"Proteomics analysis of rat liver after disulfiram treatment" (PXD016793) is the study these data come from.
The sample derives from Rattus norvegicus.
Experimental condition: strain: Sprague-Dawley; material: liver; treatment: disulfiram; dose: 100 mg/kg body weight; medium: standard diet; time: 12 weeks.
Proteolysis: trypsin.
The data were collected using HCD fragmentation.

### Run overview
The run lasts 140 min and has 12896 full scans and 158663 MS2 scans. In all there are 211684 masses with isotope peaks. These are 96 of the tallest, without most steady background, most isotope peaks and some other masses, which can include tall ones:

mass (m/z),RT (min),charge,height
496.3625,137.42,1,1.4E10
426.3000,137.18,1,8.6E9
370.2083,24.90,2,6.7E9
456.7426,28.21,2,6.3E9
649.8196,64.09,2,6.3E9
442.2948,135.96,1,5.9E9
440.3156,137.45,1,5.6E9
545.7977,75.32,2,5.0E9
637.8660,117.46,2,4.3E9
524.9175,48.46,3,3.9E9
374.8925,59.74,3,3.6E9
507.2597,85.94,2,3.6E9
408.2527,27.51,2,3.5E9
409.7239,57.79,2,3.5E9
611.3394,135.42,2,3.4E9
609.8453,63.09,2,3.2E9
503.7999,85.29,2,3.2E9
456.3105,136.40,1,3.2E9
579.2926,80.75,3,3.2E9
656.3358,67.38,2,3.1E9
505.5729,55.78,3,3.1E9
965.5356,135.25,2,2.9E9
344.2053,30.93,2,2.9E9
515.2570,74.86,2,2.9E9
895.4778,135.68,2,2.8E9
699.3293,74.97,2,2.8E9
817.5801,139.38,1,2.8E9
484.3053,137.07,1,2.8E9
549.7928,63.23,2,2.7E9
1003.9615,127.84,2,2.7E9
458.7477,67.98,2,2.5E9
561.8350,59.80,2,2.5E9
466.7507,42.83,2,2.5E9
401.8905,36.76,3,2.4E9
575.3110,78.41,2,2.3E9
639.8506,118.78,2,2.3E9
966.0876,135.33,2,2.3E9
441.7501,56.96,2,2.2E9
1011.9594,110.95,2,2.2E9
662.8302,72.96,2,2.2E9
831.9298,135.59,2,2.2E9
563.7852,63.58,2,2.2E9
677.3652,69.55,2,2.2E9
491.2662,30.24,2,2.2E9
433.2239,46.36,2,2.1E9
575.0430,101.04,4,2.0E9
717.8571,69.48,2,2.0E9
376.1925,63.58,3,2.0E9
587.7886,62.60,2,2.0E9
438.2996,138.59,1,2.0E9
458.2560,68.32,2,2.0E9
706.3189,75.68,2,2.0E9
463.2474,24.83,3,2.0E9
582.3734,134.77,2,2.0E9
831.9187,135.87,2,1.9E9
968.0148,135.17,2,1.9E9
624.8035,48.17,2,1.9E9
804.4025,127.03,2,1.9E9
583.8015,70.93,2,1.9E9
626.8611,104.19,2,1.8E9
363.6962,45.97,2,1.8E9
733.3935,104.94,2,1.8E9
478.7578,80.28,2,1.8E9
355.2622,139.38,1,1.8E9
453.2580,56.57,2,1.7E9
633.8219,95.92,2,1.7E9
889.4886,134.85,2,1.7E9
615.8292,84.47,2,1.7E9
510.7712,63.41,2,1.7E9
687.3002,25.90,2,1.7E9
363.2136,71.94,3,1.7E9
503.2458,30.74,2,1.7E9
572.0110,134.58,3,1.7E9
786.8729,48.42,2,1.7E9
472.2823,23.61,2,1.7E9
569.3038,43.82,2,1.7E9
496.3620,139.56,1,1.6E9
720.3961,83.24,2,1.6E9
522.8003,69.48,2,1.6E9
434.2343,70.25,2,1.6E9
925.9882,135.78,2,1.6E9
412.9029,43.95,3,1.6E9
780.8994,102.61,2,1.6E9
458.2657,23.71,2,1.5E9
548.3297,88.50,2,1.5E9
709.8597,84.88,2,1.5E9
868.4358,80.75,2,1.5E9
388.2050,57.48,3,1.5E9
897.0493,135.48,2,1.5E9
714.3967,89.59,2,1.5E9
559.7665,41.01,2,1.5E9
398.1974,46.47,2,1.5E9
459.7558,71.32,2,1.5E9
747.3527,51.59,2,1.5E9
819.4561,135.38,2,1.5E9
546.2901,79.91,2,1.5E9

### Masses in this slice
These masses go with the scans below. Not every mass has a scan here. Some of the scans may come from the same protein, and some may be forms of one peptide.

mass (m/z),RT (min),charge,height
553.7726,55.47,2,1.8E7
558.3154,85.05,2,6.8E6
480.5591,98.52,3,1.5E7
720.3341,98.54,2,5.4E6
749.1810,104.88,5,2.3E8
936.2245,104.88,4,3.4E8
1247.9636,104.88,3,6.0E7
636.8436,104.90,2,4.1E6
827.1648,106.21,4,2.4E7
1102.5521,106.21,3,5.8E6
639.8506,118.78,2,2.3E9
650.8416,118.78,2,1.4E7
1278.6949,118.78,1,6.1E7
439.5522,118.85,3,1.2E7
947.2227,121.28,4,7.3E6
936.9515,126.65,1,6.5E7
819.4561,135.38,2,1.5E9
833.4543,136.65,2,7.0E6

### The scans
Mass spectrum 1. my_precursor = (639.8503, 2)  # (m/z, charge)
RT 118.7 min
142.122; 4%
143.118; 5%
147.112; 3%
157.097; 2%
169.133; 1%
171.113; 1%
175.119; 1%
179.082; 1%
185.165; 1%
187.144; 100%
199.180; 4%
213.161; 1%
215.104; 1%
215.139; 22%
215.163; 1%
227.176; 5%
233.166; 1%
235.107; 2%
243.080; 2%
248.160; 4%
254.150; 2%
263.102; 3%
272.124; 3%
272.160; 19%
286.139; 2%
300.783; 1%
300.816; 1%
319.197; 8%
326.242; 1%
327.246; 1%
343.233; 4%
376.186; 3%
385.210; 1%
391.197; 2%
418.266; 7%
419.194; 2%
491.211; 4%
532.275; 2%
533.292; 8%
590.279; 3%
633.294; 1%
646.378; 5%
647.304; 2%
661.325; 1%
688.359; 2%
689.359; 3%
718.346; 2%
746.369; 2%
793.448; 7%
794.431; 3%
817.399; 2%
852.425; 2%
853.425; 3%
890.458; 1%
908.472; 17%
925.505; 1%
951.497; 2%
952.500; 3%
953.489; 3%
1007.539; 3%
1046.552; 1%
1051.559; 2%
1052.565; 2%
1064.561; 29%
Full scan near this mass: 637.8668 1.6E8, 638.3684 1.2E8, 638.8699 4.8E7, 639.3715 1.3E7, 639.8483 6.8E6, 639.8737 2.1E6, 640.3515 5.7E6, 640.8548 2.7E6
Fragment assignments:
147.112  y1
248.160  y2
319.197  y3
418.266  y4
533.292  y5
646.378  y6
793.448  y7
908.472  y8
1007.539  y9
1064.561  y10
215.139  b2
272.160  b3
890.458  y8-H2O
1046.552  y10-H2O
254.150  b3-H2O
187.144  a2
143.118  internal LG-CO
157.097  internal GV
171.113  internal LG
215.104  internal VD
235.107  internal DF-CO
263.102  internal DF
272.124  internal GVD
286.139  internal DVA
376.186  internal DFI
385.210  internal LGVD
419.194  internal GVDF
491.211  internal DFID
Suggested sequence: TLGVDFIDVATK
Posterior probability: 99%
Other contenders: none found

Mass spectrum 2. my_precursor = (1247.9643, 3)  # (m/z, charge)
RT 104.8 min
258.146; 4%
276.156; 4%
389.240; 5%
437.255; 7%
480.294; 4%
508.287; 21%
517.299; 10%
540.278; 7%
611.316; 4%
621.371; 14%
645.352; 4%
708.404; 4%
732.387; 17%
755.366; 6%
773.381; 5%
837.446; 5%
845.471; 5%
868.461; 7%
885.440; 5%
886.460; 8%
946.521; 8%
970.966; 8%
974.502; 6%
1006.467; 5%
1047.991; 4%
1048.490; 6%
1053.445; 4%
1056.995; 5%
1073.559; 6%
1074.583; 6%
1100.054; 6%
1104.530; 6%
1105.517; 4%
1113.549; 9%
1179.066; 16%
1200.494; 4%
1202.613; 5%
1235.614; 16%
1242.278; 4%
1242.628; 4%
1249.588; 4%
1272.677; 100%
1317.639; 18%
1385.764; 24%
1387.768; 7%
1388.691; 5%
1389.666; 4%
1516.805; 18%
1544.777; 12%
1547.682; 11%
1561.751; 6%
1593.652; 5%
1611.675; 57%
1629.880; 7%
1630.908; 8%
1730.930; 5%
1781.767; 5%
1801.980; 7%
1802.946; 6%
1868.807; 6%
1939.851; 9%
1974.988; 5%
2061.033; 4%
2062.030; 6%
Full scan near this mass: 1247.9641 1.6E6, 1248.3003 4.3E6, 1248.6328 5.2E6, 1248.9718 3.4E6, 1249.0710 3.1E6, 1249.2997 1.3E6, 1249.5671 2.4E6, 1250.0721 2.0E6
Fragment assignments:
276.156  y2
389.240  y3
517.299  y5
645.352  y6
732.387  y7
845.471  y8
946.521  y9
1074.583  y10
1272.677  y12
1385.764  y13
1516.805  y14
1629.880  y15
1730.930  y16
1801.980  y17
2061.033  y20
437.255  b4
508.287  b5
621.371  b6
708.404  b7
837.446  b8
974.502  b9
1073.559  b10
1202.613  b11
1317.639  b12
1388.691  b13
1544.777  b15
970.966  b19 2+
1006.467  b20 2+
1056.995  b21 2+
1113.549  b22 2+
1179.066  b23 2+
1235.614  b24 2+
258.146  y2-H2O
1047.991  b21-H2O 2+
1104.530  b22-H2O 2+
1389.666  b27-H2O 2+
480.294  a5
1242.278  precursor-NH3 3+
1048.490  b21-H2O 2+ M+1
2062.030  y20 M+1
Suggested sequence: VISHAISEHVEDAGVHSGDATLMLPTQTISQGAIEK
Posterior probability: 99%
Other contenders: none found

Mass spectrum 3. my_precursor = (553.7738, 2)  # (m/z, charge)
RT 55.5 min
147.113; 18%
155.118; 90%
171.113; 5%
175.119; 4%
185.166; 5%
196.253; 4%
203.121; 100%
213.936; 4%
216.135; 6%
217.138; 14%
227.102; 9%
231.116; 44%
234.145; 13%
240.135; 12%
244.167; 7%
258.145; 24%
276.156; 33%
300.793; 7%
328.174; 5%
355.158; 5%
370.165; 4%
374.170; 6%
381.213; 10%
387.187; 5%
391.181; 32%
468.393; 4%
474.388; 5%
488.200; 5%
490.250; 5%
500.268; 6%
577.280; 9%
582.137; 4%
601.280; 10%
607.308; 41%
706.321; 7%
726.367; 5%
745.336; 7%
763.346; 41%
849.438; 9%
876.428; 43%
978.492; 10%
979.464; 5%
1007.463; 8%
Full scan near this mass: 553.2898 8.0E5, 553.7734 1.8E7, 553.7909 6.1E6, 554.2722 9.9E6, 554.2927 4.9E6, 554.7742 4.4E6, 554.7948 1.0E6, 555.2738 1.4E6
Fragment assignments:
147.113  y1
276.156  y2
391.181  y3
490.250  y4
577.280  y5
706.321  y6
763.346  y7
876.428  y8
1007.463  y9
231.116  b2
258.145  y2-H2O
745.336  y7-H2O
203.121  a2
171.113  internal IG
Suggested sequence: VMIGESVDEK
Posterior probability: 99%
Other contenders: none found
Probably mixed in: KEEIPEFSK [z=2] - y2 234.145, y3 381.213, b3 387.187, b4 500.268, y5 607.308, b6 726.367, y7 849.438

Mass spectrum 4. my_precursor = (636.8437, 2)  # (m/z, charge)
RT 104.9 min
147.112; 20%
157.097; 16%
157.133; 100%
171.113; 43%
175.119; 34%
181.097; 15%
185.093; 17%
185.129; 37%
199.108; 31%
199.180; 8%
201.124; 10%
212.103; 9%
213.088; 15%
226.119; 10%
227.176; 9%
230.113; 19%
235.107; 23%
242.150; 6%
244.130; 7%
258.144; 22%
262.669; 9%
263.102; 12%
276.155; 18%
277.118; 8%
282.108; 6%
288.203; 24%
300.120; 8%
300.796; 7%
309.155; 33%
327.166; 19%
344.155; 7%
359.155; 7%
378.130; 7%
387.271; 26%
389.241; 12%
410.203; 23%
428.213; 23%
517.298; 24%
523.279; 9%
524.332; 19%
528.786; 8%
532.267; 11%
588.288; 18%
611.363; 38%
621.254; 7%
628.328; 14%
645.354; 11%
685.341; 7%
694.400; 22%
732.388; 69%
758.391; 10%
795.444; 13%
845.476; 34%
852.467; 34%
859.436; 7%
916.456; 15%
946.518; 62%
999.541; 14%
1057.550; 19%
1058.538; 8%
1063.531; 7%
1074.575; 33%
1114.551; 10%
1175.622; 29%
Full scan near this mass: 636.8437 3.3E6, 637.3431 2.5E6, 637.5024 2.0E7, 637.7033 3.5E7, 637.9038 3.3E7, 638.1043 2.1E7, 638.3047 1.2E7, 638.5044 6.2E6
Relative to scan 2, this peptide measures about 2469.20 Da lighter. The two peak together, so the shorter may have broken off the longer in the ion source. Recurring here: that scan's y2, y3, y5, y6, y7, y8, y9 and y10.
Fragment assignments:
147.112  y1
276.155  y2
389.241  y3
517.298  y5
645.354  y6
732.388  y7
845.476  y8
946.518  y9
1074.575  y10
1175.622  y11
199.108  b2
327.166  b3
428.213  b4
628.328  b6
258.144  y2-H2O
1057.550  y10-NH3
528.786  y10-H2O 2+
181.097  b2-H2O
309.155  b3-H2O
410.203  b4-H2O
171.113  a2
157.133  internal AI-CO
185.129  internal AI
201.124  internal IS
212.103  internal TQ-H2O
230.113  internal TQ
242.150  internal GAI
344.155  internal SQGA
Suggested sequence: PTQTISQGAIEK
Posterior probability: 99%
Other contenders: none found

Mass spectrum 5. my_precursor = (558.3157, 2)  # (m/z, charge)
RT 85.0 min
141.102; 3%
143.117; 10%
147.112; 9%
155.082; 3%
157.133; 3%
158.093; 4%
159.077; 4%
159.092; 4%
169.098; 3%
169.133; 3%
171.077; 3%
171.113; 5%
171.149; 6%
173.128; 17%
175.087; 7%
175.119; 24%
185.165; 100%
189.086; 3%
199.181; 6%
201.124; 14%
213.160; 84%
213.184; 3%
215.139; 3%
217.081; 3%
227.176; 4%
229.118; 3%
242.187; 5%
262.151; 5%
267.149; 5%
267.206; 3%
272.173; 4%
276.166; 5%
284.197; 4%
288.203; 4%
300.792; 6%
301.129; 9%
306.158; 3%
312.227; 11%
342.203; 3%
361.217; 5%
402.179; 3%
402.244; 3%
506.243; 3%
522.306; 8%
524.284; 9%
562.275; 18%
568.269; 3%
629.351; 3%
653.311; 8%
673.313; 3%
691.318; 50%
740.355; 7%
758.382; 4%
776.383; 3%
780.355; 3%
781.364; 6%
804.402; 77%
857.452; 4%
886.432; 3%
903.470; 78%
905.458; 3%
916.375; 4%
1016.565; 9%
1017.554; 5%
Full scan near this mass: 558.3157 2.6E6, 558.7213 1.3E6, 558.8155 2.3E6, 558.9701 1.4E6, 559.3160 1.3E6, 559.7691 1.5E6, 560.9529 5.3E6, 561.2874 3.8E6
Fragment assignments:
175.119  y1
288.203  y2
402.244  y3
562.275  y4
691.318  y5
804.402  y6
903.470  y7
1016.565  y8
213.160  b2
312.227  b3
158.093  y1-NH3
673.313  y5-H2O
185.165  a2
342.203  internal VIE
Suggested sequence: VLVIEC(+57.02)NLR
Posterior probability: 99%
Other contenders: none found

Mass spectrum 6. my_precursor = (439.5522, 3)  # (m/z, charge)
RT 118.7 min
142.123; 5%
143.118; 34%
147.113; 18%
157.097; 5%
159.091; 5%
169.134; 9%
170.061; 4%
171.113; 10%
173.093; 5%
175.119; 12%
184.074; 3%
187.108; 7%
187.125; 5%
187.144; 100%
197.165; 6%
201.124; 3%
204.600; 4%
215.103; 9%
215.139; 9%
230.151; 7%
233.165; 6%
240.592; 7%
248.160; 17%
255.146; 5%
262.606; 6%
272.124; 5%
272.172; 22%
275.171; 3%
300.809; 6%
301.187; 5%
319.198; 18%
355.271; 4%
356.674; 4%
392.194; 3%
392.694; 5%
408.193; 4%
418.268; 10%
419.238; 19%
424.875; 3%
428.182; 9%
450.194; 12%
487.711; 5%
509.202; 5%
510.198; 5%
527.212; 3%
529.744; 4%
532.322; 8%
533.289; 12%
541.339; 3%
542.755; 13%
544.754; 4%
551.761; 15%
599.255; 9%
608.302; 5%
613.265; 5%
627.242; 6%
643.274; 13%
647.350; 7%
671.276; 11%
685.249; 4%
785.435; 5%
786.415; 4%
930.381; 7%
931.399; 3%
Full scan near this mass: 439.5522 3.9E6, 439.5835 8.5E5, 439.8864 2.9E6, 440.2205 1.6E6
Relative to scan 1, the neutral mass is about 37.95 Da heavier. The peaks in common include scan 1's b2, y1, y2, y3, y4 and y5.
Fragment assignments:
147.113  y1
248.160  y2
319.198  y3
418.268  y4
533.289  y5
551.761  y10 2+
608.302  y11 2+
215.139  b2
671.276  b6
230.151  y2-H2O
301.187  y3-H2O
201.124  y4-NH3 2+
542.755  y10-H2O 2+
187.144  a2
643.274  a6
143.118  internal LG-CO
157.097  internal GV
171.113  internal LG
173.093  internal AT
187.108  internal DV-CO
215.103  internal DV
Suggested sequence: TLGVDFIDVATK and a calcium ion in place of two protons (+37.947 Da), position not fixed by the fragments
Posterior probability: 90%
Other contenders: none found

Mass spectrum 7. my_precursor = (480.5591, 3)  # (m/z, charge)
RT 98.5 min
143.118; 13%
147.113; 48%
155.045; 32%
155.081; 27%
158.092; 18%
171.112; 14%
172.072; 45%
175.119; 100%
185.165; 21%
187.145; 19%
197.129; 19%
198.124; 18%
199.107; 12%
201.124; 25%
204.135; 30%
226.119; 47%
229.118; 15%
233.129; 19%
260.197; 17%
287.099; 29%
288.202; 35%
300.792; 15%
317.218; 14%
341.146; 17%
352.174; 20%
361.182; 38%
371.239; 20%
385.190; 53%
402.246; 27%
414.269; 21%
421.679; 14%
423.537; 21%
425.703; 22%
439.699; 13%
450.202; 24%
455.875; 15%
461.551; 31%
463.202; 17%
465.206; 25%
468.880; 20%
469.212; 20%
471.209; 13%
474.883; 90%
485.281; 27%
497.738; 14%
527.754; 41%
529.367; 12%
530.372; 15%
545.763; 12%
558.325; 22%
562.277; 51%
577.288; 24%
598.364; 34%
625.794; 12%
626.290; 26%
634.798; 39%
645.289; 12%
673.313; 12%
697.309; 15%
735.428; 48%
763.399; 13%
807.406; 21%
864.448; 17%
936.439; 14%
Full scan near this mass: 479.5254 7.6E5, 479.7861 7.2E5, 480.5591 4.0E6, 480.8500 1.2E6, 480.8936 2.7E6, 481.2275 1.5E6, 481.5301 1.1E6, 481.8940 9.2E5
Compared with scan 5, the neutral mass is about 324.04 Da heavier. Recurring here: scan 5's y1, y2, y3 and y4.
Fragment assignments:
175.119  y1
288.202  y2
402.246  y3
562.277  y4
421.679  y6 2+
471.209  y7 2+
527.754  y8 2+
577.288  y9 2+
634.798  y10 2+
423.537  y10 3+
461.551  y11 3+
172.072  b2
287.099  b3
158.092  y1-NH3
625.794  y10-H2O 2+
626.290  y10-NH3 2+
155.045  b2-NH3
474.883  precursor-NH3 3+
Suggested sequence: GNDVLVIEC(+57.02)NLR with a calcium ion in place of two protons (+37.947 Da) (unlocalised)
Posterior probability: 90%
Other contenders: none found

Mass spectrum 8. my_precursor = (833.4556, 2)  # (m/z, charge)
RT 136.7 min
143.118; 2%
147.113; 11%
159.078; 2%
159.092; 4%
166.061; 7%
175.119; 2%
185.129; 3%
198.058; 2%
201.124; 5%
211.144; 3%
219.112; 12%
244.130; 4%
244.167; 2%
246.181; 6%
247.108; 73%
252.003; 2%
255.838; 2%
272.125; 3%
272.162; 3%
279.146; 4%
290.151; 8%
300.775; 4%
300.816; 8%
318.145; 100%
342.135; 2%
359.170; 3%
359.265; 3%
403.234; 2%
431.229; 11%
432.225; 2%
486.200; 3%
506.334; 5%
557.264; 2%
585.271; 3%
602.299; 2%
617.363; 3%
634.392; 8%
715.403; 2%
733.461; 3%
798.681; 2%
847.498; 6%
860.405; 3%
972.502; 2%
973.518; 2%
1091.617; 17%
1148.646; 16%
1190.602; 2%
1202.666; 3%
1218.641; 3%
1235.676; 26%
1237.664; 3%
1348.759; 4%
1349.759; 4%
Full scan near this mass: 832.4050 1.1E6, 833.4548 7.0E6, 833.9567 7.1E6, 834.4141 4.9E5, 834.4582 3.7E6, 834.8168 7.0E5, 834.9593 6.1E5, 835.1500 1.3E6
Fragment assignments:
147.113  y1
246.181  y2
359.265  y3
506.334  y4
634.392  y5
733.461  y6
847.498  y7
1091.617  y9
1148.646  y10
1235.676  y11
1348.759  y12
247.108  b2
318.145  b3
431.229  b4
617.363  y5-NH3
1218.641  y11-NH3
219.112  a2
290.151  a3
403.234  a4
185.129  internal AI
201.124  internal IS
272.162  internal AIS
359.170  internal PFN
1349.759  y12 M+1
Suggested sequence: (+27.99)-AFAISGPFNVQFLVK
Posterior probability: 90%
Other contenders: none found

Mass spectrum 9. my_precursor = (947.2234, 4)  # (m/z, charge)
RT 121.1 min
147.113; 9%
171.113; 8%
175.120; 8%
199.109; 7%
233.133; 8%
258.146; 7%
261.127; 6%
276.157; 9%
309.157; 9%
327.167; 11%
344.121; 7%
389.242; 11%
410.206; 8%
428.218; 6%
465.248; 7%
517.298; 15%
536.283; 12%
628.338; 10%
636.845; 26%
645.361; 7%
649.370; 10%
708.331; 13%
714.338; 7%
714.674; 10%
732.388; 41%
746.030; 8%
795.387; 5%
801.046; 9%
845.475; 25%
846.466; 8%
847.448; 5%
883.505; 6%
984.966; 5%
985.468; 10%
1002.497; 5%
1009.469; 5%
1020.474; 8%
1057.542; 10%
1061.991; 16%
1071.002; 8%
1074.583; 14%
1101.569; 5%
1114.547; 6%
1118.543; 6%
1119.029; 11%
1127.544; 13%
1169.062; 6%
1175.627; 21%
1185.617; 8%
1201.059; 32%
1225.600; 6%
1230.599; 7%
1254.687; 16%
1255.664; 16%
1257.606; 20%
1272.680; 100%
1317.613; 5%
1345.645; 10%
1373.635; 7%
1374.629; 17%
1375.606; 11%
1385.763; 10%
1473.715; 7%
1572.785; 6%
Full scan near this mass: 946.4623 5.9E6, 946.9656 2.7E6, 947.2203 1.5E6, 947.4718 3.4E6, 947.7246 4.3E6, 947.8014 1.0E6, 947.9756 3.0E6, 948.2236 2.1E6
Fragment assignments:
147.113  y1
276.157  y2
389.242  y3
517.298  y5
645.361  y6
732.388  y7
845.475  y8
1074.583  y10
1175.627  y11
1272.680  y12
636.845  y12 2+
1385.763  y13
1185.617  y23 2+
465.248  b4
536.283  b5
649.370  b6
1002.497  b9
1101.569  b10
1230.599  b11
1345.645  b12
1473.715  b14
1572.785  b15
984.966  b19 2+
1020.474  b20 2+
1071.002  b21 2+
714.338  b21 3+
1127.544  b22 2+
1201.059  b23 2+
801.046  b23 3+
1257.606  b24 2+
258.146  y2-H2O
628.338  y6-NH3
1057.542  y10-NH3
1254.687  y12-H2O
1255.664  y12-NH3
1061.991  b21-H2O 2+
1118.543  b22-H2O 2+
171.113  internal PT-CO
199.109  internal PT
233.133  internal LM(+15.99)-CO
261.127  internal LM(+15.99)
309.157  internal PTQ-H2O
327.167  internal PTQ
428.218  internal PTQT
714.674  b21 3+ M+1
985.468  b19 2+ M+1
Suggested sequence: (+27.99)-VISHAISEHVEDAGVHSGDATLM(+15.99)LPTQTISQGAIEK
Posterior probability: 45%
Other contenders: VIS(+27.99)HAISEHVEDAGVHSGDATLM(+15.99)LPTQTISQGAIEK (35%); something else (20%)
Localization is not certain.

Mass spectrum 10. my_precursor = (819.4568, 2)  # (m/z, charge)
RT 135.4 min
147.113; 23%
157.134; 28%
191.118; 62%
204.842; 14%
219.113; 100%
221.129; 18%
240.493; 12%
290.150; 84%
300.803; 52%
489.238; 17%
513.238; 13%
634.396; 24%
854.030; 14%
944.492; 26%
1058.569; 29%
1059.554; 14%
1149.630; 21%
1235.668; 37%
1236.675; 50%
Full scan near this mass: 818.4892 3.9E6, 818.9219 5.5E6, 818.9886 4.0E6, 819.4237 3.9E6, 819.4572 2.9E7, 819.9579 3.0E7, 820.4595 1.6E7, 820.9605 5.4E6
Relative to scan 8, the neutral mass is about 28.00 Da lighter. The peaks in common include scan 8's y1, y5 and y11. Moved by the same mass: scan 8's b2 to 219.113, b3 to 290.150.
Fragment assignments:
147.113  y1
634.396  y5
1235.668  y11
219.113  b2
290.150  b3
191.118  a2
1236.675  y11 M+1
Suggested sequence: AFAISGPFNVQFLVK
Posterior probability: 90%
Other contenders: none found

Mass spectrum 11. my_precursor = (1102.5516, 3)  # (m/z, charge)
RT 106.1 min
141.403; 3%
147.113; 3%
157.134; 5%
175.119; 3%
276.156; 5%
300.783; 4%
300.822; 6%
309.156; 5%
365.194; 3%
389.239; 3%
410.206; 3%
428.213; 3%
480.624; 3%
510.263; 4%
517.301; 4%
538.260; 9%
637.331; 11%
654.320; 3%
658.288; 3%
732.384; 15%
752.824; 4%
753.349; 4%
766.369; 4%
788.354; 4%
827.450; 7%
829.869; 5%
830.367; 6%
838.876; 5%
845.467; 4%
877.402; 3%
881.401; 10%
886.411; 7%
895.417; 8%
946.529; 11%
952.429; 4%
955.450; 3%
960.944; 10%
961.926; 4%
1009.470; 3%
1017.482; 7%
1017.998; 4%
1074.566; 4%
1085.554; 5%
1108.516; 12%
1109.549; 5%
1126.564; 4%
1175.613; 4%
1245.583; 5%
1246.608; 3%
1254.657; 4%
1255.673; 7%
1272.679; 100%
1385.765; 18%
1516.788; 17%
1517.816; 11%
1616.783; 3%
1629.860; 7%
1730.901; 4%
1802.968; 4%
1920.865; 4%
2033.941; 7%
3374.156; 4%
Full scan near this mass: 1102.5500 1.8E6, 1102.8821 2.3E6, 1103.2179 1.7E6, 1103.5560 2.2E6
Relative to scan 2, the neutral mass is about 436.24 Da lighter. Shared peaks include that scan's y8, y9, y10, y12, y13, y14, y15 and y16. Shifted by that mass: that scan's b9 to 538.260 (b5 here), b10 to 637.331 (b6 here), b11 to 766.369 (b7 here), b12 to 881.401 (b8 here), b15 to 1108.516 (b11 here).
Fragment assignments:
147.113  y1
276.156  y2
389.239  y3
517.301  y5
732.384  y7
845.467  y8
946.529  y9
1074.566  y10
1175.613  y11
1272.679  y12
1385.765  y13
1516.788  y14
1629.860  y15
1730.901  y16
538.260  b5
637.331  b6
766.369  b7
881.401  b8
952.429  b9
1009.470  b10
1108.516  b11
1245.583  b12
752.824  b15 2+
788.354  b16 2+
838.876  b17 2+
895.417  b18 2+
1920.865  b19
960.944  b19 2+
2033.941  b20
1017.482  b20 2+
827.450  y8-H2O
1254.657  y12-H2O
1255.673  y12-NH3
829.869  b17-H2O 2+
886.411  b18-H2O 2+
157.134  a2
510.263  a5
365.194  internal AGVH
428.213  internal PTQT
830.367  b17-H2O 2+ M+1
Suggested sequence: AISEHVEDAGVHSGDATLMLPTQTISQGAIEK
Posterior probability: 99%
Other contenders: none found

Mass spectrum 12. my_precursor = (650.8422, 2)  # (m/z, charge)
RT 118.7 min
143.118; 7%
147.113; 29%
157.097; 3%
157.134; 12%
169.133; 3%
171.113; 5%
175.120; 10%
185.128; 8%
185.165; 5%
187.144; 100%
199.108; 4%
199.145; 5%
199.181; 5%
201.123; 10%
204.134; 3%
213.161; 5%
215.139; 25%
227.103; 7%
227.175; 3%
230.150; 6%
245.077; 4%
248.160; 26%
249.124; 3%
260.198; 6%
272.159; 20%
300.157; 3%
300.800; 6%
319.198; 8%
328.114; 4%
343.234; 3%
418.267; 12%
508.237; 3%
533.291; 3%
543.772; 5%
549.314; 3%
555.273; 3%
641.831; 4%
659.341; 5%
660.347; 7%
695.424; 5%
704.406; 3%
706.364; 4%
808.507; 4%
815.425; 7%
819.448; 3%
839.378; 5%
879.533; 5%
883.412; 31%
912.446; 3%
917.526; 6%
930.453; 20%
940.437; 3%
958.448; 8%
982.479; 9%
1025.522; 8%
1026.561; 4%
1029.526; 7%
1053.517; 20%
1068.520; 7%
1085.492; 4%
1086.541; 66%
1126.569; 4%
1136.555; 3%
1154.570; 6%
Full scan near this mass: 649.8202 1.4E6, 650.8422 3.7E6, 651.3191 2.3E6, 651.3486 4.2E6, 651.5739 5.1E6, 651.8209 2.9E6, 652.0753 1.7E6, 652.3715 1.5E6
Against scan 1, this peptide measures about 21.98 Da heavier. The peaks in common include that scan's b2, b3, y1, y2, y3 and y4. Moved by the same mass: that scan's y5 to 555.273, y7 to 815.425, y8 to 930.453, y9 to 1029.526, y10 to 1086.541.
Fragment assignments:
147.113  y1
248.160  y2
319.198  y3
418.267  y4
555.273  y5
815.425  y7
930.453  y8
1029.526  y9
1086.541  y10
543.772  y10 2+
215.139  b2
272.159  b3
883.412  b8
982.479  b9
1053.517  b10
1154.570  b11
230.150  y2-H2O
912.446  y8-H2O
1068.520  y10-H2O
1136.555  b11-H2O
187.144  a2
1025.522  a10
1126.569  a11
641.831  precursor-H2O 2+
143.118  internal LG-CO
157.097  internal GV
171.113  internal LG
Suggested sequence: TLGVDFIDVATK plus a sodium ion in place of a proton (+21.982 Da), site not determined
Posterior probability: 90%
Other contenders: none found

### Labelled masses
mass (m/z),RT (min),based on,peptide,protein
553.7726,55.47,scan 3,VMIGESVDEK,Cps1
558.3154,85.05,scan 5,VLVIEC(+57.02)NLR,Cps1
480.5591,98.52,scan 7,GNDVLVIEC(+57.02)NLR + a calcium ion in place of two protons (+37.947 Da) (site open),Cps1
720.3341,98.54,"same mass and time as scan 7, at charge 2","GNDVLVIEC(+57.02)NLR, carrying a calcium ion in place of two protons (+37.947 Da) at an undetermined site",Cps1
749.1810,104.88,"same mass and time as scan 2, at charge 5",VISHAISEHVEDAGVHSGDATLMLPTQTISQGAIEK,Cps1
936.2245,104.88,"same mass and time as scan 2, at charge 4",VISHAISEHVEDAGVHSGDATLMLPTQTISQGAIEK,Cps1
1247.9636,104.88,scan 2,VISHAISEHVEDAGVHSGDATLMLPTQTISQGAIEK,Cps1
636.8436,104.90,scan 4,PTQTISQGAIEK,Cps1
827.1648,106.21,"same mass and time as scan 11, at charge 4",AISEHVEDAGVHSGDATLMLPTQTISQGAIEK,Cps1
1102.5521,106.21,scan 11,AISEHVEDAGVHSGDATLMLPTQTISQGAIEK,Cps1
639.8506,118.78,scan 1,TLGVDFIDVATK,Cps1
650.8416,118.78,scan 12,TLGVDFIDVATK + a sodium ion in place of a proton (+21.982 Da) (site open),Cps1
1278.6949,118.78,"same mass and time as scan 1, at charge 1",TLGVDFIDVATK,Cps1
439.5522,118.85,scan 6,TLGVDFIDVATK + a calcium ion in place of two protons (+37.947 Da) (site open),Cps1
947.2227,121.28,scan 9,(+27.99)-VISHAISEHVEDAGVHSGDATLM(+15.99)LPTQTISQGAIEK (site uncertain),Cps1
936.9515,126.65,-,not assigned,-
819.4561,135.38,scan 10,AFAISGPFNVQFLVK,Cps1
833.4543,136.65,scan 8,(+27.99)-AFAISGPFNVQFLVK,Cps1

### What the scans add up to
- Scans 1, 2, 3, 4, 5, 6, 7, 8, 9, 10, 11 and 12: 8 peptides of Carbamoyl-phosphate synthase [ammonia], mitochondrial (Cps1, P07756). These scans cover residues 1187-1222, 1233-1259 and 1270-1291 of its 1500 residues.